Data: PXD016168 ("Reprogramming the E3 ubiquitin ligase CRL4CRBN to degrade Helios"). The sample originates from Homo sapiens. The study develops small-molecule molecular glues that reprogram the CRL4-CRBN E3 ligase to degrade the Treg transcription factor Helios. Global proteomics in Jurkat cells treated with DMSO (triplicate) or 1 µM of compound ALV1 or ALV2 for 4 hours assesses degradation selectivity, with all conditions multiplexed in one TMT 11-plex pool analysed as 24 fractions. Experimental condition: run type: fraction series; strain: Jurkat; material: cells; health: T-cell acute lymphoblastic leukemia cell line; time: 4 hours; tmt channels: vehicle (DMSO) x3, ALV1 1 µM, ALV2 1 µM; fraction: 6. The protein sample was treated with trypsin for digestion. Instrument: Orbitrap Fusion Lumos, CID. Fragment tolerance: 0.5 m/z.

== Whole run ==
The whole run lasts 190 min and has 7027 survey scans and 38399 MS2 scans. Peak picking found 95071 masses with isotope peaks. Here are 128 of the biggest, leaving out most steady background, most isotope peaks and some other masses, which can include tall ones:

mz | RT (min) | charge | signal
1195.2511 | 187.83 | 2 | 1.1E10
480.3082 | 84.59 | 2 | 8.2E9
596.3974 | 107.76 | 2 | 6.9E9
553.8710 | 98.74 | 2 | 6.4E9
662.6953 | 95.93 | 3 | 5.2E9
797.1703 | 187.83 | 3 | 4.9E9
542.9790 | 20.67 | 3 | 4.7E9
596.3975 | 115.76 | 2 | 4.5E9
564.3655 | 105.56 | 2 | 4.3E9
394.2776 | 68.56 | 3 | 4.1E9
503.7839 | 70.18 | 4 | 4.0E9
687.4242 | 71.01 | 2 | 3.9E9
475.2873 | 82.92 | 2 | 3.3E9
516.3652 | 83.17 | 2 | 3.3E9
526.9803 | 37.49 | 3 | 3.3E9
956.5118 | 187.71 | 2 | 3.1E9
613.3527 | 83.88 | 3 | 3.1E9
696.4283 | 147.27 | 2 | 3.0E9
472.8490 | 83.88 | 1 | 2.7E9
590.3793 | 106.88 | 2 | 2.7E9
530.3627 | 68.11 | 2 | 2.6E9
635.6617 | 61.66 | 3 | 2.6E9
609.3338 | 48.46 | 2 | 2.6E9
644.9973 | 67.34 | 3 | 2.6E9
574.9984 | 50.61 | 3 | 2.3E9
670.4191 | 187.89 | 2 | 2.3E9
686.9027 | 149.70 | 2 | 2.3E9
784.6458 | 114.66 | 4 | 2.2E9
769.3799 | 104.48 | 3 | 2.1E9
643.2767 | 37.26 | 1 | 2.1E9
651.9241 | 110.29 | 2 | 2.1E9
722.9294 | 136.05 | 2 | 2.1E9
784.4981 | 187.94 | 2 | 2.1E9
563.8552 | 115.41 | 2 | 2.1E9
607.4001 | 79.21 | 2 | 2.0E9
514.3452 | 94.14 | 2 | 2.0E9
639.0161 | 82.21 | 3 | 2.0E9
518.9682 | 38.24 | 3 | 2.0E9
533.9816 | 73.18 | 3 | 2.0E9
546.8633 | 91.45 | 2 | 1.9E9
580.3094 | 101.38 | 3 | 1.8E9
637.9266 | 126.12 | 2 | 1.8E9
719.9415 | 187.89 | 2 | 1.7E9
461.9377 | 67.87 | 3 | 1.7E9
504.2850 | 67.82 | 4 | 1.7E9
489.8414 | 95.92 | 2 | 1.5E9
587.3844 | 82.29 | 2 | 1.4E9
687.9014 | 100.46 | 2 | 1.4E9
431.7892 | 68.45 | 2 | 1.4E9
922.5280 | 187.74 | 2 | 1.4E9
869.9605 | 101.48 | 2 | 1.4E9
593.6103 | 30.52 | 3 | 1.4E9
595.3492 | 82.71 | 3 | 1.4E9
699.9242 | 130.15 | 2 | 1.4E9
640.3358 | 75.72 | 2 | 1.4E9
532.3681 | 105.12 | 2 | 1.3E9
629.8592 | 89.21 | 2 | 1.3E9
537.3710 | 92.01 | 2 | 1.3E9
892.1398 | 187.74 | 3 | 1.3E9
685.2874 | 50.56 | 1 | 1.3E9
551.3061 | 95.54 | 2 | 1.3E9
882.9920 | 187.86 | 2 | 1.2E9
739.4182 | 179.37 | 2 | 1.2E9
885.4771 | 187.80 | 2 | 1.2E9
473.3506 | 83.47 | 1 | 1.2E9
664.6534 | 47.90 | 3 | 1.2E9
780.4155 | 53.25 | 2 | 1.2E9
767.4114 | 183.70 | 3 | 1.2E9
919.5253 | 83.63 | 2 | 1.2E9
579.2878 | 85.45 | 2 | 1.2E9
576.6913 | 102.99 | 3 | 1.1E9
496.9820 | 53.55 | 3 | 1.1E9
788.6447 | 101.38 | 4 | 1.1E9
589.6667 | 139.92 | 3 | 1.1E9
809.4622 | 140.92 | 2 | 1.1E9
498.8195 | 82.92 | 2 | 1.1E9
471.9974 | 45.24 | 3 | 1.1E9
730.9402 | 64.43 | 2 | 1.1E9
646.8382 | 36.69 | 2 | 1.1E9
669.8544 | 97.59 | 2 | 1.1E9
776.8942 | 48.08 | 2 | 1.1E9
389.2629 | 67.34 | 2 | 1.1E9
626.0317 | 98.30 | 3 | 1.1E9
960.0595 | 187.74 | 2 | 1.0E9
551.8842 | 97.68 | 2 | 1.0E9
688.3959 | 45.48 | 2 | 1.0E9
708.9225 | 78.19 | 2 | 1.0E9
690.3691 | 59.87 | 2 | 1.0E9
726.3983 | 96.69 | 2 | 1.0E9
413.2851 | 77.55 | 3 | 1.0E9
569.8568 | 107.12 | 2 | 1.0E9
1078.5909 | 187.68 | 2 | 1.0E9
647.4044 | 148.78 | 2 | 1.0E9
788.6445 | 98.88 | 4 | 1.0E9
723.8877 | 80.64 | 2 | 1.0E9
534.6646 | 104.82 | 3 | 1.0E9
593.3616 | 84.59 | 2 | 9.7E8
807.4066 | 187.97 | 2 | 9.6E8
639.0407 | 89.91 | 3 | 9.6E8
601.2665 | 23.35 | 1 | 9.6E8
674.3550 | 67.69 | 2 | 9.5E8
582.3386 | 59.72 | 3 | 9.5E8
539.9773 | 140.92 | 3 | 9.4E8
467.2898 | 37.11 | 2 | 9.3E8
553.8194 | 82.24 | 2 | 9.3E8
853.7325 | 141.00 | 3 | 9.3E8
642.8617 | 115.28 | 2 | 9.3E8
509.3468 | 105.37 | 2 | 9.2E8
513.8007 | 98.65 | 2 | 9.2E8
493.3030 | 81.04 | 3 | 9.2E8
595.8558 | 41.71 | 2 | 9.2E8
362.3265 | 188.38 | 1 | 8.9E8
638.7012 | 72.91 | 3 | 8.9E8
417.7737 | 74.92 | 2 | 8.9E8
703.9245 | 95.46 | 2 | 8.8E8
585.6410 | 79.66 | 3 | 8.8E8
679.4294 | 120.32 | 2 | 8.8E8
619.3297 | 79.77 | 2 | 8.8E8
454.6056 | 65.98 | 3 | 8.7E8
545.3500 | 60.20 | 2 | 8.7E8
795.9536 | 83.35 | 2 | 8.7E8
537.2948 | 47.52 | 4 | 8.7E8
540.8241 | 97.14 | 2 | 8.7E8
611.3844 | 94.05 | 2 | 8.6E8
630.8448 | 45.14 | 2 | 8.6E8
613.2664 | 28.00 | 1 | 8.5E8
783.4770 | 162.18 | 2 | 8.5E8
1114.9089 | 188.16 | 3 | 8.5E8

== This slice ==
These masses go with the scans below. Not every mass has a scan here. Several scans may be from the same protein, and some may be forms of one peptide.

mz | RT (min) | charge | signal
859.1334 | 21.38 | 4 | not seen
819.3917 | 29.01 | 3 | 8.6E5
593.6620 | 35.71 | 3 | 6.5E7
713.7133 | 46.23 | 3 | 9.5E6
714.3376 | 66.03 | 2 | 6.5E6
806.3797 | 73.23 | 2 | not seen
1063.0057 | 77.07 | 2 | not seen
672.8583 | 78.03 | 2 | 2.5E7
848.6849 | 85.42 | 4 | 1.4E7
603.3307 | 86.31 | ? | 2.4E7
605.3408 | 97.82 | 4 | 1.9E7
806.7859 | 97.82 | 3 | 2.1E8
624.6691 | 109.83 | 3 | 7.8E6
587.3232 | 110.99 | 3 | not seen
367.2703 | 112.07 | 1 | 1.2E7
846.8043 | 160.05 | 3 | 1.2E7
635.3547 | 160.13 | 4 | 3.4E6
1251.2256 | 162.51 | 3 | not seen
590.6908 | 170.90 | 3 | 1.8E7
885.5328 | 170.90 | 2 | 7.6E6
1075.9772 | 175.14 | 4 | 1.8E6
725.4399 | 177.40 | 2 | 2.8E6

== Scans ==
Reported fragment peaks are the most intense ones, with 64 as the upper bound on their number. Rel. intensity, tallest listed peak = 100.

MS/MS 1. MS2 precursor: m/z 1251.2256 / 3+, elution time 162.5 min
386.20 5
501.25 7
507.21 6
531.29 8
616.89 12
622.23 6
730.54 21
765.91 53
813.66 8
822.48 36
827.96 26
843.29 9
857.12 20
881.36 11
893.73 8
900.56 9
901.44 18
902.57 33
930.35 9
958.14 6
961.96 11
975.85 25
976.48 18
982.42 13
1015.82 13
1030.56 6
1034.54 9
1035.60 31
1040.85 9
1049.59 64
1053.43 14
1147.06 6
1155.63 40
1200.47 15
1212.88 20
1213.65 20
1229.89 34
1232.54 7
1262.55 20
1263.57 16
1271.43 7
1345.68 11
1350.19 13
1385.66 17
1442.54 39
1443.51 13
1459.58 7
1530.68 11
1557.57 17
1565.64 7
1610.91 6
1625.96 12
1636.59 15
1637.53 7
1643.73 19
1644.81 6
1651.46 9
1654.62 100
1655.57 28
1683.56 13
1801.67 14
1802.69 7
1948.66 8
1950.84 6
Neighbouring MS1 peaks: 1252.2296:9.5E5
Call: [TMT6plex]-QTFTGHESDINAIC[Carbamidomethyl]FFPN[Deamidated]GNAFATGSDDATC[Carbamidomethyl]R (fairly high, 95%)
Source protein: Guanine nucleotide-binding protein G(I)/G(S)/G(T) subunit beta-1 (GNB1, P62873)
Interpreted peaks:
386.20 5 ?
501.25 7 ?
507.21 6 y4
531.29 8 ?
616.89 12 b9++
622.23 6 y5
730.54 21 b11++
765.91 53 b12++
813.66 8 ?
822.48 36 b13++
827.96 26 y16++
843.29 9 ?
857.12 20 ?
881.36 11 y8
893.73 8 ?
900.56 9 ?
901.44 18 b6 or y17++
902.57 33 b14++
930.35 9 ?
958.14 6 ?
961.96 11 ?
975.85 25 b15++
976.48 18 ?
982.42 13 y9
1015.82 13 y28+++
1030.56 6 b7
1034.54 9 ?
1035.60 31 ?
1040.85 9 ?
1049.59 64 b16++
1053.43 14 y10
1147.06 6 ?
1155.63 40 b18++
1200.47 15 y11
1212.88 20 ?
1213.65 20 ?
1229.89 34 ?
1232.54 7 b9
1262.55 20 ?
1263.57 16 ?
1271.43 7 y12
1345.68 11 b10
1350.19 13 b22++
1385.66 17 b23++ or y13
1442.54 39 y14
1443.51 13 y14 isotope
1459.58 7 b11
1530.68 11 b12
1557.57 17 y15
1565.64 7 b27++
1610.91 6 ?
1625.96 12 ?
1636.59 15 y16-H2O
1637.53 7 y16-H2O isotope
1643.73 19 b13
1644.81 6 b13 isotope
1651.46 9 ?
1654.62 100 y16
1655.57 28 y16 isotope
1683.56 13 ?
1801.67 14 y17
1802.69 7 y17 isotope
1948.66 8 y18
1950.84 6 b15

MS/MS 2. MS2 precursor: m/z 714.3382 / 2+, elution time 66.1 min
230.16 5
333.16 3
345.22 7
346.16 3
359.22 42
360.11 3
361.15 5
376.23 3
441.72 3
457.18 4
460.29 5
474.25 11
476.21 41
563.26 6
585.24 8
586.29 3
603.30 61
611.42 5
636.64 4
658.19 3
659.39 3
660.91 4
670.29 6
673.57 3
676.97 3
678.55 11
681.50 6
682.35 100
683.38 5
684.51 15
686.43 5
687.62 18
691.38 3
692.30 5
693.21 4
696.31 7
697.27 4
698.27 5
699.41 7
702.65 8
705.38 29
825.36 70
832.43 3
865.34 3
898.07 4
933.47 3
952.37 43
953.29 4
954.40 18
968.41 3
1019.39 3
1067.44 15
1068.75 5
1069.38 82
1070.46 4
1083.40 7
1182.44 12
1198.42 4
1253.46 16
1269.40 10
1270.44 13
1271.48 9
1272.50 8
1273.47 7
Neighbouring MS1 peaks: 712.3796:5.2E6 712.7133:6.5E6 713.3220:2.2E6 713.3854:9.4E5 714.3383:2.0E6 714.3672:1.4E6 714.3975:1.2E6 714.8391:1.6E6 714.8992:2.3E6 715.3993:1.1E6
Call: [TMT6plex]-MDSFDEDLAR (high, 99%)
Source protein: Thyroid hormone receptor-associated protein 3 (THRAP3, Q9Y2W1)
Interpreted peaks:
230.16 5 ?
333.16 3 a1
345.22 7 ?
346.16 3 ?
359.22 42 y3
360.11 3 y3 isotope
361.15 5 b1
376.23 3 ?
441.72 3 ?
457.18 4 y4-NH3
460.29 5 ?
474.25 11 y4
476.21 41 b2
563.26 6 b3
585.24 8 y5-H2O
586.29 3 ?
603.30 61 y5
611.42 5 ?
636.64 4 ?
658.19 3 ?
659.39 3 ?
660.91 4 ?
670.29 6 ?
673.57 3 ?
676.97 3 ?
678.55 11 ?
681.50 6 ?
682.35 100 a4
683.38 5 ?
684.51 15 ?
686.43 5 ?
687.62 18 ?
691.38 3 ?
692.30 5 b4-H2O
693.21 4 ?
696.31 7 ?
697.27 4 ?
698.27 5 ?
699.41 7 ?
702.65 8 ?
705.38 29 prec-H2O++
825.36 70 b5
832.43 3 ?
865.34 3 y7
898.07 4 ?
933.47 3 ?
952.37 43 y8
953.29 4 y8 isotope
954.40 18 b6
968.41 3 ?
1019.39 3 ?
1067.44 15 y9
1068.75 5 ?
1069.38 82 b7
1070.46 4 b7 isotope
1083.40 7 ?
1182.44 12 b8
1198.42 4 ?
1253.46 16 b9
1269.40 10 ?
1270.44 13 ?
1271.48 9 ?
1272.50 8 ?
1273.47 7 ?

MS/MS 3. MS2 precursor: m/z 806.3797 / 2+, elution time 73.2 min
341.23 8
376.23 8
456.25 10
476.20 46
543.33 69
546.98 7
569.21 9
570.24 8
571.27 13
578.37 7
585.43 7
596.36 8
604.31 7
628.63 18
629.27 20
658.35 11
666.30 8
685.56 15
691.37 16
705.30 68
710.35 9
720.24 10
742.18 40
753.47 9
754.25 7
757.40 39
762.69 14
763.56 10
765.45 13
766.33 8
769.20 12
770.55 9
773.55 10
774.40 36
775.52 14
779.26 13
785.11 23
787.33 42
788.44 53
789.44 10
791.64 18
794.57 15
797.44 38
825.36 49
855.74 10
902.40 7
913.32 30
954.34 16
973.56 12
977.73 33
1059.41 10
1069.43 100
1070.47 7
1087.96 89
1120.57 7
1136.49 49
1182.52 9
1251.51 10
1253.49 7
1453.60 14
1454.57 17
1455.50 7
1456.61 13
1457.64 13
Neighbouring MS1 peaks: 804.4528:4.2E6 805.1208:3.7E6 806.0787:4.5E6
Against scan 2, this peptide measures about 184.08 Da heavier. Shared peaks include scan 2's b2, b5, b6, b7, b8 and b9. Shifted by that mass: scan 2's y3 to 543.33 (y5 here), y4 to 658.35 (y6 here), y5 to 787.33 (y7 here), y8 to 1136.49 (y10 here), y9 to 1251.51 (y11 here).
Call: [TMT6plex]-MDSFDEDLARPS (high, 99%)
Source protein: Thyroid hormone receptor-associated protein 3 (THRAP3, Q9Y2W1)
Interpreted peaks:
341.23 8 y3-H2O
376.23 8 ?
456.25 10 ?
476.20 46 b2
543.33 69 y5
546.98 7 ?
569.21 9 y10++
570.24 8 ?
571.27 13 ?
578.37 7 ?
585.43 7 ?
596.36 8 ?
604.31 7 ?
628.63 18 ?
629.27 20 ?
658.35 11 y6
666.30 8 ?
685.56 15 ?
691.37 16 ?
705.30 68 b10++
710.35 9 b4
720.24 10 ?
742.18 40 ?
753.47 9 ?
754.25 7 ?
757.40 39 ?
762.69 14 ?
763.56 10 ?
765.45 13 ?
766.33 8 ?
769.20 12 ?
770.55 9 ?
773.55 10 ?
774.40 36 ?
775.52 14 ?
779.26 13 ?
785.11 23 ?
787.33 42 y7
788.44 53 ?
789.44 10 ?
791.64 18 ?
794.57 15 ?
797.44 38 prec-H2O++
825.36 49 b5
855.74 10 ?
902.40 7 y8
913.32 30 ?
954.34 16 b6
973.56 12 ?
977.73 33 ?
1059.41 10 ?
1069.43 100 b7
1070.47 7 b7 isotope
1087.96 89 ?
1120.57 7 ?
1136.49 49 y10
1182.52 9 b8
1251.51 10 y11
1253.49 7 b9
1453.60 14 ?
1454.57 17 ?
1455.50 7 ?
1456.61 13 ?
1457.64 13 ?

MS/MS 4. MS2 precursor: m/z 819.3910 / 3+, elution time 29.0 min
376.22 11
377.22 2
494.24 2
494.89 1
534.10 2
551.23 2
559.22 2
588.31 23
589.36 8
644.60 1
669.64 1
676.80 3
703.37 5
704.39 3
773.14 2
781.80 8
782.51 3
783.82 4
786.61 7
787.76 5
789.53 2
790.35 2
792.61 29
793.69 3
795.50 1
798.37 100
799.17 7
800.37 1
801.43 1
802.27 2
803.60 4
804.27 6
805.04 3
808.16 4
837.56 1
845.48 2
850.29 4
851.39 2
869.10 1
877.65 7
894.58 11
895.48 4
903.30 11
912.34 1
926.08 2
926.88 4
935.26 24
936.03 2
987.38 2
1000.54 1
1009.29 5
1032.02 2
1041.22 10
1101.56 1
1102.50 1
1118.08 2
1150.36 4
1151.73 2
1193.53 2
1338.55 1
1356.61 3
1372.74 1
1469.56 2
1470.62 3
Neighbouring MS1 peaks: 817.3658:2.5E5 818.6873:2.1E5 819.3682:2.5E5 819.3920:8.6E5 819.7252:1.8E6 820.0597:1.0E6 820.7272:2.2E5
Call: [TMT6plex]-FTNSNTPNSYNHM[Oxidation]DPDK[TMT6plex] (high, 99%)
Source protein: Torsin-1A-interacting protein 1 (TOR1AIP1, Q5JTV8)
Interpreted peaks:
376.22 11 y1
377.22 2 b1
494.24 2 y6++
494.89 1 ?
534.10 2 ?
551.23 2 ?
559.22 2 ?
588.31 23 y3
589.36 8 y3 isotope
644.60 1 ?
669.64 1 ?
676.80 3 y9++
703.37 5 y4
704.39 3 y4 isotope
773.14 2 ?
781.80 8 y11++
782.51 3 ?
783.82 4 ?
786.61 7 ?
787.76 5 ?
789.53 2 ?
790.35 2 ?
792.61 29 ?
793.69 3 ?
795.50 1 ?
798.37 100 ?
799.17 7 ?
800.37 1 ?
801.43 1 ?
802.27 2 ?
803.60 4 ?
804.27 6 ?
805.04 3 ?
808.16 4 ?
837.56 1 ?
845.48 2 ?
850.29 4 y5
851.39 2 y5 isotope
869.10 1 ?
877.65 7 b13++
894.58 11 b6
895.48 4 b6 isotope
903.30 11 ?
912.34 1 ?
926.08 2 ?
926.88 4 ?
935.26 24 b14++
936.03 2 ?
987.38 2 y6
1000.54 1 ?
1009.29 5 ?
1032.02 2 ?
1041.22 10 b16++
1101.56 1 ?
1102.50 1 ?
1118.08 2 ?
1150.36 4 ?
1151.73 2 ?
1193.53 2 ?
1338.55 1 ?
1356.61 3 ?
1372.74 1 ?
1469.56 2 b11
1470.62 3 ?

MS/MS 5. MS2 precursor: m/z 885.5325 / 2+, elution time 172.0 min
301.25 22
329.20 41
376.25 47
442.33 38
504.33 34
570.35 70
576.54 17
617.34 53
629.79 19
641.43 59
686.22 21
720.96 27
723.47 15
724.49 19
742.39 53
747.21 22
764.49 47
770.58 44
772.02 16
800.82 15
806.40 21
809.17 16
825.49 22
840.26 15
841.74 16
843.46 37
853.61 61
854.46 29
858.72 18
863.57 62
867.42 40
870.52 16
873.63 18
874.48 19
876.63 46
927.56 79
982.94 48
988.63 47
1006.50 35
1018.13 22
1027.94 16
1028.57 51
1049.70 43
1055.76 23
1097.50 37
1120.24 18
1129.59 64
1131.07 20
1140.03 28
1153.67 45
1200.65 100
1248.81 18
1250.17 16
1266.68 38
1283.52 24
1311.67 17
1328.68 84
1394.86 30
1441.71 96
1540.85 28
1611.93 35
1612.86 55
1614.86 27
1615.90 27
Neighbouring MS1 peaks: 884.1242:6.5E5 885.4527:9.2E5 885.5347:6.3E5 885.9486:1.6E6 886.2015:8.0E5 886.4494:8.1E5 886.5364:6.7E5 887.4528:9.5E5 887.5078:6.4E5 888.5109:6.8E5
Call: [TMT6plex]-VIQATTYFLQK[TMT6plex] (high, 99%)
Source protein: Protein farnesyltransferase subunit beta (FNTB, P49356)
Interpreted peaks:
301.25 22 a1
329.20 41 b1
376.25 47 y1
442.33 38 b2
504.33 34 y2
570.35 70 b3
576.54 17 ?
617.34 53 y3
629.79 19 ?
641.43 59 b4
686.22 21 ?
720.96 27 ?
723.47 15 ?
724.49 19 b5-H2O
742.39 53 b5
747.21 22 ?
764.49 47 y4
770.58 44 ?
772.02 16 ?
800.82 15 ?
806.40 21 ?
809.17 16 ?
825.49 22 b6-H2O
840.26 15 ?
841.74 16 ?
843.46 37 b6
853.61 61 ?
854.46 29 ?
858.72 18 ?
863.57 62 ?
867.42 40 ?
870.52 16 ?
873.63 18 ?
874.48 19 ?
876.63 46 prec-H2O++
927.56 79 y5
982.94 48 ?
988.63 47 ?
1006.50 35 b7
1018.13 22 ?
1027.94 16 ?
1028.57 51 y6
1049.70 43 ?
1055.76 23 ?
1097.50 37 ?
1120.24 18 ?
1129.59 64 y7
1131.07 20 ?
1140.03 28 ?
1153.67 45 b8
1200.65 100 y8
1248.81 18 ?
1250.17 16 ?
1266.68 38 b9
1283.52 24 ?
1311.67 17 y9-NH3
1328.68 84 y9
1394.86 30 b10
1441.71 96 y10
1540.85 28 ?
1611.93 35 ?
1612.86 55 ?
1614.86 27 ?
1615.90 27 ?

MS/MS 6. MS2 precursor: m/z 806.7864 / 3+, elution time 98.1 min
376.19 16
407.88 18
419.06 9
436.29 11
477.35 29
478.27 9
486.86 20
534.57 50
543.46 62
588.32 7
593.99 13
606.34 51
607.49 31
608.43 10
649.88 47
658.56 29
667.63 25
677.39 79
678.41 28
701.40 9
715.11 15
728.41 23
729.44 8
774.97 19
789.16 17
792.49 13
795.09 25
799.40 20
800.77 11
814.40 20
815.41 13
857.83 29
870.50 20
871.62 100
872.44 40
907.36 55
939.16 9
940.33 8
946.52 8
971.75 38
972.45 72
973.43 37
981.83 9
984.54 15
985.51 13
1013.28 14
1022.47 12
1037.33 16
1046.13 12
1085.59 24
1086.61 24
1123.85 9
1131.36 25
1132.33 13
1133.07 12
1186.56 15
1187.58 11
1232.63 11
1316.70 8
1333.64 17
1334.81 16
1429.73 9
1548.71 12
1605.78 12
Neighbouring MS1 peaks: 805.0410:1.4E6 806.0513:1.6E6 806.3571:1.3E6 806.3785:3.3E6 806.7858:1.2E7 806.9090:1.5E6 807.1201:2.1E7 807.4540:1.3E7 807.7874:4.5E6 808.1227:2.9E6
Call: [TMT6plex]-VQASLAANTFTITGHAETK[TMT6plex] (high, 99%)
Source protein: Transcription factor BTF3 (BTF3, P20290)
Interpreted peaks:
376.19 16 y1
407.88 18 y5++
419.06 9 ?
436.29 11 ?
477.35 29 y2
478.27 9 y2 isotope
486.86 20 y7++
534.57 50 ?
543.46 62 b9++
588.32 7 y3-H2O
593.99 13 y9++
606.34 51 y3
607.49 31 ?
608.43 10 ?
649.88 47 ?
658.56 29 b11-H2O++ or y10-H2O++
667.63 25 y10++ or b11++
677.39 79 y4
678.41 28 y4 isotope
701.40 9 ?
715.11 15 b12-H2O++
728.41 23 b5
729.44 8 b5 isotope
774.97 19 ?
789.16 17 ?
792.49 13 ?
795.09 25 ?
799.40 20 b6
800.77 11 prec-H2O+++
814.40 20 y5
815.41 13 y5 isotope
857.83 29 ?
870.50 20 b7
871.62 100 b15++
872.44 40 ?
907.36 55 b16++
939.16 9 ?
940.33 8 ?
946.52 8 ?
971.75 38 b17++
972.45 72 y7
973.43 37 y7 isotope
981.83 9 y17++
984.54 15 b8
985.51 13 ?
1013.28 14 ?
1022.47 12 b18++
1037.33 16 ?
1046.13 12 ?
1085.59 24 y8 or b9
1086.61 24 ?
1123.85 9 ?
1131.36 25 ?
1132.33 13 ?
1133.07 12 ?
1186.56 15 y9
1187.58 11 y9 isotope
1232.63 11 b10
1316.70 8 y10-NH3 or b11-NH3
1333.64 17 y10 or b11
1334.81 16 ?
1429.73 9 b12-NH3
1548.71 12 y12
1605.78 12 ?

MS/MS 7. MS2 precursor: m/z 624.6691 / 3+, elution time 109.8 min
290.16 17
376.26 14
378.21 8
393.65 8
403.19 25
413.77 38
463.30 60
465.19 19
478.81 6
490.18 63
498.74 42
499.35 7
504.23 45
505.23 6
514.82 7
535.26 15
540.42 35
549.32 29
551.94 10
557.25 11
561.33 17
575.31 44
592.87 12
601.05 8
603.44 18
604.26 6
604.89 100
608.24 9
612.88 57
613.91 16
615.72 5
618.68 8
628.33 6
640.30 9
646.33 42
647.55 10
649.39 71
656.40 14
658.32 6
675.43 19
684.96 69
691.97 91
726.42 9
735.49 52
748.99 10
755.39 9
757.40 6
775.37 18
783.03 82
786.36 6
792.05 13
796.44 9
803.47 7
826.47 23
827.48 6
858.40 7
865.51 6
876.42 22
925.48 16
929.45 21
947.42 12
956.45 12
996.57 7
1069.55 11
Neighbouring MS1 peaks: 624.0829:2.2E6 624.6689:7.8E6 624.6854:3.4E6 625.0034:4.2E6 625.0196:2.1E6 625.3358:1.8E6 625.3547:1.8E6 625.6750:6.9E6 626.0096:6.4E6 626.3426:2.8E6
Call: [TMT6plex]-DVPVDAVATEAATIDR (high, 99%)
Source protein: Probable ATP-dependent RNA helicase DDX59 (DDX59, Q5T1V6)
Interpreted peaks:
290.16 17 y2
376.26 14 ?
378.21 8 b5++
393.65 8 ?
403.19 25 y3
413.77 38 ?
463.30 60 ?
465.19 19 y9-H2O++
478.81 6 ?
490.18 63 ?
498.74 42 b8++
499.35 7 ?
504.23 45 y4
505.23 6 y4 isotope
514.82 7 y10-H2O++
535.26 15 ?
540.42 35 b9-H2O++
549.32 29 b9++
551.94 10 ?
557.25 11 y5-H2O
561.33 17 ?
575.31 44 y5
592.87 12 ?
601.05 8 ?
603.44 18 ?
604.26 6 ?
604.89 100 b10-H2O++
608.24 9 ?
612.88 57 ?
613.91 16 ?
615.72 5 ?
618.68 8 prec-H2O+++
628.33 6 y6-H2O
640.30 9 b4 or b11-H2O++
646.33 42 y6
647.55 10 ?
649.39 71 b11++
656.40 14 ?
658.32 6 ?
675.43 19 ?
684.96 69 b12++
691.97 91 ?
726.42 9 b13-H2O++
735.49 52 b13++
748.99 10 ?
755.39 9 b5
757.40 6 y7-H2O
775.37 18 y7
783.03 82 b14-H2O++
786.36 6 ?
792.05 13 b14++
796.44 9 ?
803.47 7 ?
826.47 23 b6
827.48 6 b6 isotope
858.40 7 y8-H2O
865.51 6 ?
876.42 22 y8
925.48 16 b7
929.45 21 y9-H2O
947.42 12 y9
956.45 12 ?
996.57 7 b8
1069.55 11 ?

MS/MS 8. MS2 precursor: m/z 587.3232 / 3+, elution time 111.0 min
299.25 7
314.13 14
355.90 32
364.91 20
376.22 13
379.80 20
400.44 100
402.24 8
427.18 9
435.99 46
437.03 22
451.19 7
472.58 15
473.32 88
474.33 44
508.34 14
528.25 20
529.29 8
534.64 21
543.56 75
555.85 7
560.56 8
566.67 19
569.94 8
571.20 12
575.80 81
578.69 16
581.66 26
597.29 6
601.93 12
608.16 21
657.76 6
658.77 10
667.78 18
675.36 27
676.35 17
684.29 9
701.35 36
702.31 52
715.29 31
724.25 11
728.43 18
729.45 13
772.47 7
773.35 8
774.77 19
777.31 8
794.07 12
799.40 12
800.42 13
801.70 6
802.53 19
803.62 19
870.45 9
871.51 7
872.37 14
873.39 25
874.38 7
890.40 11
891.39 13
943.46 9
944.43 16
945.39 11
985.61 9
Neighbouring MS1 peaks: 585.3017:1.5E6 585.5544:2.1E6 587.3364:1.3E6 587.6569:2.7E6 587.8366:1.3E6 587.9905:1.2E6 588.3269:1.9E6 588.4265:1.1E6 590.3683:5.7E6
Against scan 6, this peptide measures about 658.39 Da lighter. The peaks in common include that scan's b5, b6, b7 and b9++. Moved by the same mass: scan 6's y7 to 314.13 (y3 here), y12 to 890.40 (y8 here).
Call: [TMT6plex]-VQASLAANTFTITGH (high, 99%)
Source protein: Transcription factor BTF3 (BTF3, P20290)
Interpreted peaks:
299.25 7 ?
314.13 14 y3
355.90 32 ?
364.91 20 ?
376.22 13 ?
379.80 20 ?
400.44 100 b6++
402.24 8 ?
427.18 9 y4
435.99 46 b7++
437.03 22 ?
451.19 7 ?
472.58 15 ?
473.32 88 ?
474.33 44 ?
508.34 14 ?
528.25 20 y5 or b3
529.29 8 ?
534.64 21 ?
543.56 75 b9++
555.85 7 ?
560.56 8 ?
566.67 19 ?
569.94 8 ?
571.20 12 ?
575.80 81 ?
578.69 16 ?
581.66 26 ?
597.29 6 b4-H2O
601.93 12 ?
608.16 21 ?
657.76 6 ?
658.77 10 ?
667.78 18 ?
675.36 27 y6
676.35 17 ?
684.29 9 ?
701.35 36 ?
702.31 52 ?
715.29 31 ?
724.25 11 ?
728.43 18 b5
729.45 13 ?
772.47 7 ?
773.35 8 ?
774.77 19 ?
777.31 8 ?
794.07 12 b14-H2O++
799.40 12 b6
800.42 13 ?
801.70 6 ?
802.53 19 ?
803.62 19 ?
870.45 9 b7
871.51 7 ?
872.37 14 ?
873.39 25 ?
874.38 7 ?
890.40 11 y8
891.39 13 ?
943.46 9 ?
944.43 16 ?
945.39 11 ?
985.61 9 ?

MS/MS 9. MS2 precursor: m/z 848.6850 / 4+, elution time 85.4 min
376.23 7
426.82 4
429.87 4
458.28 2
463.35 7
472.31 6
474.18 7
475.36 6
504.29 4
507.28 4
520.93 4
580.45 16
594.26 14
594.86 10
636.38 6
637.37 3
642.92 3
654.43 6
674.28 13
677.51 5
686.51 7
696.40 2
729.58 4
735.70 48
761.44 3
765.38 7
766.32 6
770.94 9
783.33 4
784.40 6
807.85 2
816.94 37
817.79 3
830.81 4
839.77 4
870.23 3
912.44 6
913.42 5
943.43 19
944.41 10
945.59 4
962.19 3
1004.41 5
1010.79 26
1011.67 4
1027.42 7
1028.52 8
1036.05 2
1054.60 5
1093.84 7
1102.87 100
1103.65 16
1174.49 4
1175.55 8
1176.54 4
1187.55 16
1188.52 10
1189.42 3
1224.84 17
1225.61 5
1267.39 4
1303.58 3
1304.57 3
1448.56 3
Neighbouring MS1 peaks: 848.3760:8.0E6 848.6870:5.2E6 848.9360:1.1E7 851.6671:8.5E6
Call: [TMT6plex]-HISESC[Carbamidomethyl]PFPSPGGQLAEVHSVSPEQGAK[TMT6plex] isolated at M+1 (high, 98%)
Source protein: Probable ATP-dependent RNA helicase DDX59 (DDX59, Q5T1V6)
Interpreted peaks:
376.23 7 y1
426.82 4 ?
429.87 4 ?
458.28 2 ?
463.35 7 ?
472.31 6 ?
474.18 7 ?
475.36 6 ?
504.29 4 y3
507.28 4 ?
520.93 4 ?
580.45 16 ?
594.26 14 b8++
594.86 10 ?
636.38 6 ?
637.37 3 ?
642.92 3 ?
654.43 6 ?
674.28 13 y18+++
677.51 5 ?
686.51 7 ?
696.40 2 b4
729.58 4 ?
735.70 48 y20+++
761.44 3 y5
765.38 7 b5-H2O
766.32 6 ?
770.94 9 ?
783.33 4 b5
784.40 6 ?
807.85 2 ?
816.94 37 y22+++
817.79 3 ?
830.81 4 ?
839.77 4 ?
870.23 3 ?
912.44 6 b15++
913.42 5 ?
943.43 19 b6
944.41 10 b6 isotope
945.59 4 ?
962.19 3 y17++
1004.41 5 ?
1010.79 26 y18++
1011.67 4 ?
1027.42 7 ?
1028.52 8 ?
1036.05 2 ?
1054.60 5 ?
1093.84 7 ?
1102.87 100 y20++
1103.65 16 ?
1174.49 4 ?
1175.55 8 ?
1176.54 4 ?
1187.55 16 b8
1188.52 10 b8 isotope
1189.42 3 ?
1224.84 17 y22++
1225.61 5 ?
1267.39 4 ?
1303.58 3 ?
1304.57 3 y23++
1448.56 3 ?

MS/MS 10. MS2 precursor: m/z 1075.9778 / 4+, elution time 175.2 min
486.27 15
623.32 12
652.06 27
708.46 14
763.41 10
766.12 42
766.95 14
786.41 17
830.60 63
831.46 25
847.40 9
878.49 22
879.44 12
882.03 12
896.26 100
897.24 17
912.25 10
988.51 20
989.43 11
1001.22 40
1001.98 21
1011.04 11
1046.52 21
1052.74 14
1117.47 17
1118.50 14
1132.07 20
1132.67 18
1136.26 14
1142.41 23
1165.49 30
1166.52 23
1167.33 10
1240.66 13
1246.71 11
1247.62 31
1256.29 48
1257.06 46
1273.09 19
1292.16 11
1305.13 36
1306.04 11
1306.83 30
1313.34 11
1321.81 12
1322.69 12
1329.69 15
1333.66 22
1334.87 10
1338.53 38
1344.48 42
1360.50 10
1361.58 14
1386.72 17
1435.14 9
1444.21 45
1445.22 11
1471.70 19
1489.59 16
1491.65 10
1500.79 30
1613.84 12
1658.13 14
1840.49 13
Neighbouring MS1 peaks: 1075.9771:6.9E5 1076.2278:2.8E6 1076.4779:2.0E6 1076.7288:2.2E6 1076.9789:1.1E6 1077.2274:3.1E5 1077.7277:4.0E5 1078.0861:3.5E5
Call: [TMT6plex]-YQLEDESAHLDEMPLMMSEEGFENEESDYHTLPR (high, 99%)
Source protein: Probable phospholipid-transporting ATPase IIB (ATP9B, O43861)
Interpreted peaks:
486.27 15 y4
623.32 12 y5
652.06 27 b9++
708.46 14 b10++
763.41 10 b4
766.12 42 b11++
766.95 14 ?
786.41 17 y6
830.60 63 b12++
831.46 25 ?
847.40 9 y14++
878.49 22 b5
879.44 12 b5 isotope
882.03 12 ?
896.26 100 b13++
897.24 17 ?
912.25 10 y15++
988.51 20 y8
989.43 11 y8 isotope
1001.22 40 b15++
1001.98 21 ?
1011.04 11 y17-H2O++
1046.52 21 y26+++
1052.74 14 ?
1117.47 17 y9
1118.50 14 y9 isotope
1132.07 20 b17++
1132.67 18 ?
1136.26 14 ?
1142.41 23 ?
1165.49 30 b8
1166.52 23 b8 isotope
1167.33 10 ?
1240.66 13 ?
1246.71 11 y10
1247.62 31 ?
1256.29 48 y21++
1257.06 46 ?
1273.09 19 ?
1292.16 11 ?
1305.13 36 ?
1306.04 11 ?
1306.83 30 ?
1313.34 11 ?
1321.81 12 y22++
1322.69 12 ?
1329.69 15 ?
1333.66 22 ?
1334.87 10 ?
1338.53 38 ?
1344.48 42 ?
1360.50 10 y11
1361.58 14 ?
1386.72 17 ?
1435.14 9 ?
1444.21 45 ?
1445.22 11 ?
1471.70 19 ?
1489.59 16 y12
1491.65 10 ?
1500.79 30 ?
1613.84 12 ?
1658.13 14 ?
1840.49 13 ?

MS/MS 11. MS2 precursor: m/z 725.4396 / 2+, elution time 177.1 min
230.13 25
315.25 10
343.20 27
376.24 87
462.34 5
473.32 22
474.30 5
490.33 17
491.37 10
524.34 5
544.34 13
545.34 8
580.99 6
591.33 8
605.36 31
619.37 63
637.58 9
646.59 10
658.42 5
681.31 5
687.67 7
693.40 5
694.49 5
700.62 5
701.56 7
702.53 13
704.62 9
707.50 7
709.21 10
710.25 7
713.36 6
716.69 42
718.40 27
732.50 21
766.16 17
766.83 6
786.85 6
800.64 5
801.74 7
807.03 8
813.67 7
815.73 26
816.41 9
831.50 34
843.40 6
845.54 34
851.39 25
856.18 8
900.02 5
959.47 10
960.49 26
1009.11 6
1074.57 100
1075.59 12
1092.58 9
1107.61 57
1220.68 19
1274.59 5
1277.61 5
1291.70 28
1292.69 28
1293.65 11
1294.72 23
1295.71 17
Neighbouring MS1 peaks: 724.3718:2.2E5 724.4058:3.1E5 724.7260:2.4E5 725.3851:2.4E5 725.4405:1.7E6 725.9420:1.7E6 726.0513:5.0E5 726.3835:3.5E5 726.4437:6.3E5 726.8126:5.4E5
Call: [TMT6plex]-LFEILNDK[TMT6plex] (high, 99%)
Source protein: Probable ATP-dependent RNA helicase DDX59 (DDX59, Q5T1V6)
Interpreted peaks:
230.13 25 ?
315.25 10 a1
343.20 27 b1
376.24 87 y1
462.34 5 a2
473.32 22 y2-H2O or b2-NH3
474.30 5 ?
490.33 17 b2
491.37 10 ?
524.34 5 ?
544.34 13 ?
545.34 8 ?
580.99 6 ?
591.33 8 a3
605.36 31 y3
619.37 63 b3
637.58 9 ?
646.59 10 ?
658.42 5 ?
681.31 5 ?
687.67 7 ?
693.40 5 ?
694.49 5 ?
700.62 5 ?
701.56 7 ?
702.53 13 ?
704.62 9 ?
707.50 7 ?
709.21 10 ?
710.25 7 ?
713.36 6 ?
716.69 42 prec-H2O++
718.40 27 y4
732.50 21 b4
766.16 17 ?
766.83 6 ?
786.85 6 ?
800.64 5 ?
801.74 7 ?
807.03 8 ?
813.67 7 ?
815.73 26 ?
816.41 9 ?
831.50 34 y5
843.40 6 ?
845.54 34 b5
851.39 25 ?
856.18 8 ?
900.02 5 ?
959.47 10 b6
960.49 26 y6
1009.11 6 ?
1074.57 100 b7
1075.59 12 b7 isotope
1092.58 9 ?
1107.61 57 y7
1220.68 19 ?
1274.59 5 ?
1277.61 5 ?
1291.70 28 ?
1292.69 28 ?
1293.65 11 ?
1294.72 23 ?
1295.71 17 ?

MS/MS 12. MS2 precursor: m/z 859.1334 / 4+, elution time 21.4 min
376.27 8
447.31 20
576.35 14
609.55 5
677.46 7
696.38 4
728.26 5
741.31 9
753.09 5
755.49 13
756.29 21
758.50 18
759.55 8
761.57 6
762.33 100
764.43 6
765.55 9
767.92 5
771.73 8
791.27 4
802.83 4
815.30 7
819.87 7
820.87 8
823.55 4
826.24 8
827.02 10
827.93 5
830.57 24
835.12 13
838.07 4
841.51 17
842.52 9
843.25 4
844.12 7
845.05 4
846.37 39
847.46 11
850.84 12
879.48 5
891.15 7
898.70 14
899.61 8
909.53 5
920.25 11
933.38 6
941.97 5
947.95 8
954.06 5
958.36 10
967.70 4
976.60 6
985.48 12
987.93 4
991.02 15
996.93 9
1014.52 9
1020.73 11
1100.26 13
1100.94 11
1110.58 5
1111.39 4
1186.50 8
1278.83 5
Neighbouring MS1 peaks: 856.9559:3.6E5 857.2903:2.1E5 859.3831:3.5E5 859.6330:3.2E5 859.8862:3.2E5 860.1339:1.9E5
Call: [TMT6plex]-S[Phospho]PC[Carbamidomethyl]AGSTSLSHSPGC[Carbamidomethyl]SSTQGNGENSTEAK[TMT6plex] (very low, 30%) or [TMT6plex]-SPC[Carbamidomethyl]AGSTSLSHS[Phospho]PGC[Carbamidomethyl]SSTQGNGENSTEAK[TMT6plex] (very low, 20%) or [TMT6plex]-SPC[Carbamidomethyl]AGS[Phospho]TSLSHSPGC[Carbamidomethyl]SSTQGNGENSTEAK[TMT6plex] (very low, 15%) or [TMT6plex]-SPC[Carbamidomethyl]AGSTS[Phospho]LSHSPGC[Carbamidomethyl]SSTQGNGENSTEAK[TMT6plex] (very low, 10%)
These differ only in where the modification sits.
Source protein: Isoform 3 of Ligand-dependent corepressor (LCOR, Q96JN0-3), if the peptide is right
Interpreted peaks for the first candidate:
376.27 8 y1
447.31 20 y2
576.35 14 y3
609.55 5 ?
677.46 7 y4
696.38 4 ?
728.26 5 ?
741.31 9 b12++ or b13-H3PO4++
753.09 5 ?
755.49 13 y20+++
756.29 21 ?
758.50 18 ?
759.55 8 ?
761.57 6 ?
762.33 100 ?
764.43 6 y5
765.55 9 ?
767.92 5 ?
771.73 8 ?
791.27 4 ?
802.83 4 ?
815.30 7 ?
819.87 7 y14++
820.87 8 ?
823.55 4 ?
826.24 8 ?
827.02 10 ?
827.93 5 ?
830.57 24 ?
835.12 13 prec-H3PO4++++
838.07 4 ?
841.51 17 ?
842.52 9 ?
843.25 4 ?
844.12 7 ?
845.05 4 ?
846.37 39 ?
847.46 11 ?
850.84 12 ?
879.48 5 ?
891.15 7 ?
898.70 14 b15++
899.61 8 ?
909.53 5 ?
920.25 11 ?
933.38 6 ?
941.97 5 b16++
947.95 8 ?
954.06 5 ?
958.36 10 ?
967.70 4 ?
976.60 6 ?
985.48 12 b17++
987.93 4 ?
991.02 15 ?
996.93 9 ?
1014.52 9 ?
1020.73 11 y18++
1100.26 13 b19++
1100.94 11 ?
1110.58 5 ?
1111.39 4 ?
1186.50 8 ?
1278.83 5 ?

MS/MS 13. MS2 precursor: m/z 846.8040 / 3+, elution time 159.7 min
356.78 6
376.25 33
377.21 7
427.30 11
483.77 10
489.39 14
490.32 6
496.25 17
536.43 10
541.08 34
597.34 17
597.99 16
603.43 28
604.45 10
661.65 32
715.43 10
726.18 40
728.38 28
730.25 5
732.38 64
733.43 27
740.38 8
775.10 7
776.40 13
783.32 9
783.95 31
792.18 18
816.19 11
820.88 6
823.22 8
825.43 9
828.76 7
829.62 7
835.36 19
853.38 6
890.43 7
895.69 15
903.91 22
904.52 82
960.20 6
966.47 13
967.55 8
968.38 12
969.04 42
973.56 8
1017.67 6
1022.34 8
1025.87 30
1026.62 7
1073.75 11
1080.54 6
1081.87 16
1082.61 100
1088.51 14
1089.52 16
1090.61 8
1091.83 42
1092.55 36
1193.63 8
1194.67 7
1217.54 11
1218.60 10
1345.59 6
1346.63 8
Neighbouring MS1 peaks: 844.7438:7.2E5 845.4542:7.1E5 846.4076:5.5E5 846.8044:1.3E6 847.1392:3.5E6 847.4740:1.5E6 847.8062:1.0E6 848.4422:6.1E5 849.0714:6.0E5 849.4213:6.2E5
Call: [TMT6plex]-EHPFILNLQEDQIENLK[TMT6plex] (high, 99%)
Source protein: Probable ATP-dependent RNA helicase DDX59 (DDX59, Q5T1V6)
Interpreted peaks:
356.78 6 ?
376.25 33 y1
377.21 7 y1 isotope
427.30 11 b5++
483.77 10 b6++
489.39 14 y2
490.32 6 y2 isotope
496.25 17 b2
536.43 10 ?
541.08 34 b7++
597.34 17 b8++
597.99 16 ?
603.43 28 y3
604.45 10 y3 isotope
661.65 32 b9++
715.43 10 y4-NH3
726.18 40 b10++
728.38 28 ?
730.25 5 ?
732.38 64 y4
733.43 27 y4 isotope
740.38 8 b4
775.10 7 ?
776.40 13 ?
783.32 9 b11++
783.95 31 ?
792.18 18 ?
816.19 11 ?
820.88 6 ?
823.22 8 ?
825.43 9 a5
828.76 7 ?
829.62 7 ?
835.36 19 ?
853.38 6 b5
890.43 7 ?
895.69 15 ?
903.91 22 b13++
904.52 82 ?
960.20 6 ?
966.47 13 b6
967.55 8 b6 isotope
968.38 12 b14++
969.04 42 ?
973.56 8 y6
1017.67 6 ?
1022.34 8 y15++
1025.87 30 b15++
1026.62 7 ?
1073.75 11 ?
1080.54 6 b7
1081.87 16 ?
1082.61 100 ?
1088.51 14 y7
1089.52 16 ?
1090.61 8 ?
1091.83 42 ?
1092.55 36 ?
1193.63 8 b8
1194.67 7 b8 isotope
1217.54 11 y8
1218.60 10 y8 isotope
1345.59 6 y9
1346.63 8 ?

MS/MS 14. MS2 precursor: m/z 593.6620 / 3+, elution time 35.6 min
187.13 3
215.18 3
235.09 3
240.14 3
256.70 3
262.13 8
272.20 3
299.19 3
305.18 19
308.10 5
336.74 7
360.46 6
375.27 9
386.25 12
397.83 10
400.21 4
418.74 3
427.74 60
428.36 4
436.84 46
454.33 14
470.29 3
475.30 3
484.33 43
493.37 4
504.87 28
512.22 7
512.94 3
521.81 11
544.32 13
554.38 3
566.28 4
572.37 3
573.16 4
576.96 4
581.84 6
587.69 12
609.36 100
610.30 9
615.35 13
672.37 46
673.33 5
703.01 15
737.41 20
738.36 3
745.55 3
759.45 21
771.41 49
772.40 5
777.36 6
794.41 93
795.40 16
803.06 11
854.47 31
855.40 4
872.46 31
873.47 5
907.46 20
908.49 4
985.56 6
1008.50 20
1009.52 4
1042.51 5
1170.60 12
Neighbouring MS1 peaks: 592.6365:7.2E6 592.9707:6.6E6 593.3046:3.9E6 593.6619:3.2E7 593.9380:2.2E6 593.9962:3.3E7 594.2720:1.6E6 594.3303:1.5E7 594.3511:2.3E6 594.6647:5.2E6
Call: [TMT6plex]-AGGEAGVTLGQPHLSR (high, 99%)
Source protein: Eukaryotic translation initiation factor 2 subunit 3 (EIF2S3, P41091) (or a close relative)
Interpreted peaks:
187.13 3 ?
215.18 3 ?
235.09 3 ?
240.14 3 ?
256.70 3 y4++
262.13 8 y2
272.20 3 ?
299.19 3 ?
305.18 19 y5++
308.10 5 ?
336.74 7 ?
360.46 6 ?
375.27 9 y3
386.25 12 b7++
397.83 10 y7++
400.21 4 ?
418.74 3 ?
427.74 60 b8-H2O++
428.36 4 ?
436.84 46 b8++
454.33 14 y8++
470.29 3 ?
475.30 3 ?
484.33 43 b9-H2O++
493.37 4 b9++
504.87 28 y9++
512.22 7 y4
512.94 3 b10-H2O++
521.81 11 b10++
544.32 13 b4
554.38 3 y10++
566.28 4 ?
572.37 3 ?
573.16 4 ?
576.96 4 b11-H2O++
581.84 6 ?
587.69 12 prec-H2O+++
609.36 100 y5
610.30 9 y5 isotope
615.35 13 b5
672.37 46 b6
673.33 5 b6 isotope
703.01 15 b13++
737.41 20 y6
738.36 3 y6 isotope
745.55 3 ?
759.45 21 b14++
771.41 49 b7
772.40 5 b7 isotope
777.36 6 y7-NH3
794.41 93 y7
795.40 16 y7 isotope
803.06 11 b15++
854.47 31 b8-H2O
855.40 4 b8-H2O isotope
872.46 31 b8
873.47 5 b8 isotope
907.46 20 y8
908.49 4 y8 isotope
985.56 6 b9
1008.50 20 y9
1009.52 4 y9 isotope
1042.51 5 b10
1170.60 12 b11

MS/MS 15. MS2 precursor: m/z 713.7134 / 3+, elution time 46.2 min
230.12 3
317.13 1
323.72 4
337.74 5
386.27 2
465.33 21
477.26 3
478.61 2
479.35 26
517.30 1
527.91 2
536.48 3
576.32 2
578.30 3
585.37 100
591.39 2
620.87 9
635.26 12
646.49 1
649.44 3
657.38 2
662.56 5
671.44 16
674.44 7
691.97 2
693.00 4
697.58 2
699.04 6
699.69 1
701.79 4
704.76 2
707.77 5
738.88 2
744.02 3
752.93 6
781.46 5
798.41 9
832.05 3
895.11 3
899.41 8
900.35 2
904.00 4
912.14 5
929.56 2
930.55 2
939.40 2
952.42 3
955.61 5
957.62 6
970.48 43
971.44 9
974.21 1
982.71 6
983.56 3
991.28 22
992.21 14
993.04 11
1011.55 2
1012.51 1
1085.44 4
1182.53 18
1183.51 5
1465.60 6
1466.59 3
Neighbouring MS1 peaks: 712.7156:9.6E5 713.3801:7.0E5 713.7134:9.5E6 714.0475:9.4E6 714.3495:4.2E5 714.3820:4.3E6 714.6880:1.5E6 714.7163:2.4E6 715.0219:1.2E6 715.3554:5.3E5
Call: [TMT6plex]-SK[TMT6plex]PWPDATYGTGSASR (high, 99%)
Source protein: Thyroid hormone receptor-associated protein 3 (THRAP3, Q9Y2W1)
Interpreted peaks:
230.12 3 ?
317.13 1 ?
323.72 4 ?
337.74 5 b2++
386.27 2 ?
465.33 21 ?
477.26 3 y5
478.61 2 ?
479.35 26 b4++
517.30 1 ?
527.91 2 ?
536.48 3 ?
576.32 2 ?
578.30 3 y6
585.37 100 b6++
591.39 2 ?
620.87 9 b7++
635.26 12 y7
646.49 1 a2
649.44 3 ?
657.38 2 ?
662.56 5 b8-H2O++
671.44 16 b8++
674.44 7 b2
691.97 2 ?
693.00 4 ?
697.58 2 ?
699.04 6 ?
699.69 1 ?
701.79 4 ?
704.76 2 ?
707.77 5 ?
738.88 2 ?
744.02 3 b9-H2O++
752.93 6 b9++
781.46 5 ?
798.41 9 y8
832.05 3 b11++
895.11 3 b13-H2O++
899.41 8 y9
900.35 2 y9 isotope
904.00 4 b13++
912.14 5 y15++
929.56 2 ?
930.55 2 ?
939.40 2 b14++
952.42 3 y10-H2O
955.61 5 ?
957.62 6 b4
970.48 43 y10
971.44 9 y10 isotope
974.21 1 ?
982.71 6 ?
983.56 3 ?
991.28 22 ?
992.21 14 ?
993.04 11 ?
1011.55 2 ?
1012.51 1 ?
1085.44 4 y11
1182.53 18 y12
1183.51 5 y12 isotope
1465.60 6 y14
1466.59 3 y14 isotope

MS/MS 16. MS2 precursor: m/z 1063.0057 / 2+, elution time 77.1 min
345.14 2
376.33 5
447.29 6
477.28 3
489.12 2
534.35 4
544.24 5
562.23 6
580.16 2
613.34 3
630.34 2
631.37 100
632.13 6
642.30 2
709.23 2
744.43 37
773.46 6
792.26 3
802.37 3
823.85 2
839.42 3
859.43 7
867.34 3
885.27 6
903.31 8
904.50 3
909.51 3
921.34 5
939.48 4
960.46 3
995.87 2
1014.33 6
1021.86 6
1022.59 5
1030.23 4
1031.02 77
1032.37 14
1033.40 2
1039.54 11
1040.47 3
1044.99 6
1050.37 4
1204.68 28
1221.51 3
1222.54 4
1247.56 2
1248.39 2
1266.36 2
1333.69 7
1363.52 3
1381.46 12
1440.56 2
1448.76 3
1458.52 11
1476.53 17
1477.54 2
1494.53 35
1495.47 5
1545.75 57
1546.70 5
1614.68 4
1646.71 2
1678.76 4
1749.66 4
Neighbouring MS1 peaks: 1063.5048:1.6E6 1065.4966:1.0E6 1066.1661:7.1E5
Call: SC[Carbamidomethyl]GSSTPDEFPTDIPGTK[TMT6plex] (high, 99%)
Source protein: Eukaryotic translation initiation factor 2 subunit 3 (EIF2S3, P41091)
Interpreted peaks:
345.14 2 ?
376.33 5 y1
447.29 6 ?
477.28 3 y2
489.12 2 ?
534.35 4 y3
544.24 5 ?
562.23 6 b6-H2O
580.16 2 b6
613.34 3 y4-H2O
630.34 2 ?
631.37 100 y4
632.13 6 ?
642.30 2 ?
709.23 2 ?
744.43 37 y5
773.46 6 y12++
792.26 3 b8
802.37 3 ?
823.85 2 y13++
839.42 3 ?
859.43 7 y6
867.34 3 ?
885.27 6 ?
903.31 8 b9-H2O
904.50 3 b9-H2O isotope
909.51 3 ?
921.34 5 b9
939.48 4 y16++
960.46 3 y7
995.87 2 ?
1014.33 6 ?
1021.86 6 ?
1022.59 5 ?
1030.23 4 ?
1031.02 77 ?
1032.37 14 ?
1033.40 2 ?
1039.54 11 y8-H2O
1040.47 3 ?
1044.99 6 ?
1050.37 4 b10-H2O
1204.68 28 y9
1221.51 3 ?
1222.54 4 ?
1247.56 2 ?
1248.39 2 b12-H2O
1266.36 2 b12
1333.69 7 y10
1363.52 3 b13-H2O
1381.46 12 b13
1440.56 2 ?
1448.76 3 y11
1458.52 11 ?
1476.53 17 b14-H2O
1477.54 2 ?
1494.53 35 b14
1495.47 5 b14 isotope
1545.75 57 y12
1546.70 5 y12 isotope
1614.68 4 ?
1646.71 2 y13
1678.76 4 ?
1749.66 4 b17

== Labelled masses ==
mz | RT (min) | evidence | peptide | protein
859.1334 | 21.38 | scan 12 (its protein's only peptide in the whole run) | [TMT6plex]-S[Phospho]PC[Carbamidomethyl]AGSTSLSHSPGC[Carbamidomethyl]SSTQGNGENSTEAK[TMT6plex] (only a guess) | LCOR, if the peptide is right (rests on one peptide)
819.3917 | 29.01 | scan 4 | [TMT6plex]-FTNSNTPNSYNHM[Oxidation]DPDK[TMT6plex] | TOR1AIP1
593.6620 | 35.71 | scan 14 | [TMT6plex]-AGGEAGVTLGQPHLSR | EIF2S3 (or a close relative)
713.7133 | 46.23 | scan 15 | [TMT6plex]-SK[TMT6plex]PWPDATYGTGSASR | THRAP3
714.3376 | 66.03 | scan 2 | [TMT6plex]-MDSFDEDLAR | THRAP3
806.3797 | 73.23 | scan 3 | [TMT6plex]-MDSFDEDLARPS | THRAP3
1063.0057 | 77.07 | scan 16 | SC[Carbamidomethyl]GSSTPDEFPTDIPGTK[TMT6plex] | EIF2S3
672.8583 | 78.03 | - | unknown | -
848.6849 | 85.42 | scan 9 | [TMT6plex]-HISESC[Carbamidomethyl]PFPSPGGQLAEVHSVSPEQGAK[TMT6plex] isolated at M+1 | DDX59
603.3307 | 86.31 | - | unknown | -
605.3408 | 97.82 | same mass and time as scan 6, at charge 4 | [TMT6plex]-VQASLAANTFTITGHAETK[TMT6plex] | BTF3
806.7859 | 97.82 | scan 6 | [TMT6plex]-VQASLAANTFTITGHAETK[TMT6plex] | BTF3
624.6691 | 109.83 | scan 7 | [TMT6plex]-DVPVDAVATEAATIDR | DDX59
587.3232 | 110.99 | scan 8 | [TMT6plex]-VQASLAANTFTITGH | BTF3
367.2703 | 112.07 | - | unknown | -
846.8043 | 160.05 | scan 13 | [TMT6plex]-EHPFILNLQEDQIENLK[TMT6plex] | DDX59
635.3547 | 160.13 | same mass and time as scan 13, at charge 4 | [TMT6plex]-EHPFILNLQEDQIENLK[TMT6plex] | DDX59
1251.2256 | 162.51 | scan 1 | [TMT6plex]-QTFTGHESDINAIC[Carbamidomethyl]FFPN[Deamidated]GNAFATGSDDATC[Carbamidomethyl]R | GNB1
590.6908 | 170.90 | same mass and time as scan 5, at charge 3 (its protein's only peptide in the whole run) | [TMT6plex]-VIQATTYFLQK[TMT6plex] | FNTB (rests on one peptide)
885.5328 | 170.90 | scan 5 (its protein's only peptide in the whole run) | [TMT6plex]-VIQATTYFLQK[TMT6plex] | FNTB (rests on one peptide)
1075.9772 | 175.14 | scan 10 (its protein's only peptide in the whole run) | [TMT6plex]-YQLEDESAHLDEMPLMMSEEGFENEESDYHTLPR | ATP9B (rests on one peptide)
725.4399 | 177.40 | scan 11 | [TMT6plex]-LFEILNDK[TMT6plex] | DDX59

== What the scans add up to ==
- Scans 2, 3 and 15: 3 peptides of Thyroid hormone receptor-associated protein 3 (THRAP3, Q9Y2W1). These scans cover residues 220-235 and 573-584 of its 955 residues.
- Scans 6 and 8: 2 peptides of Transcription factor BTF3 (BTF3, P20290). These scans cover residues 123-141 of its 206 residues.
- Scans 7, 9, 11 and 13: 4 peptides of Probable ATP-dependent RNA helicase DDX59 (DDX59, Q5T1V6). These scans cover residues 39-82, 170-186 and 433-440 of its 619 residues.
- Scans 14 and 16: 2 peptides of Eukaryotic translation initiation factor 2 subunit 3 (EIF2S3, P41091). These scans cover residues 2-17 and 104-121 of its 472 residues. 1 of the peptides could also come from a close relative.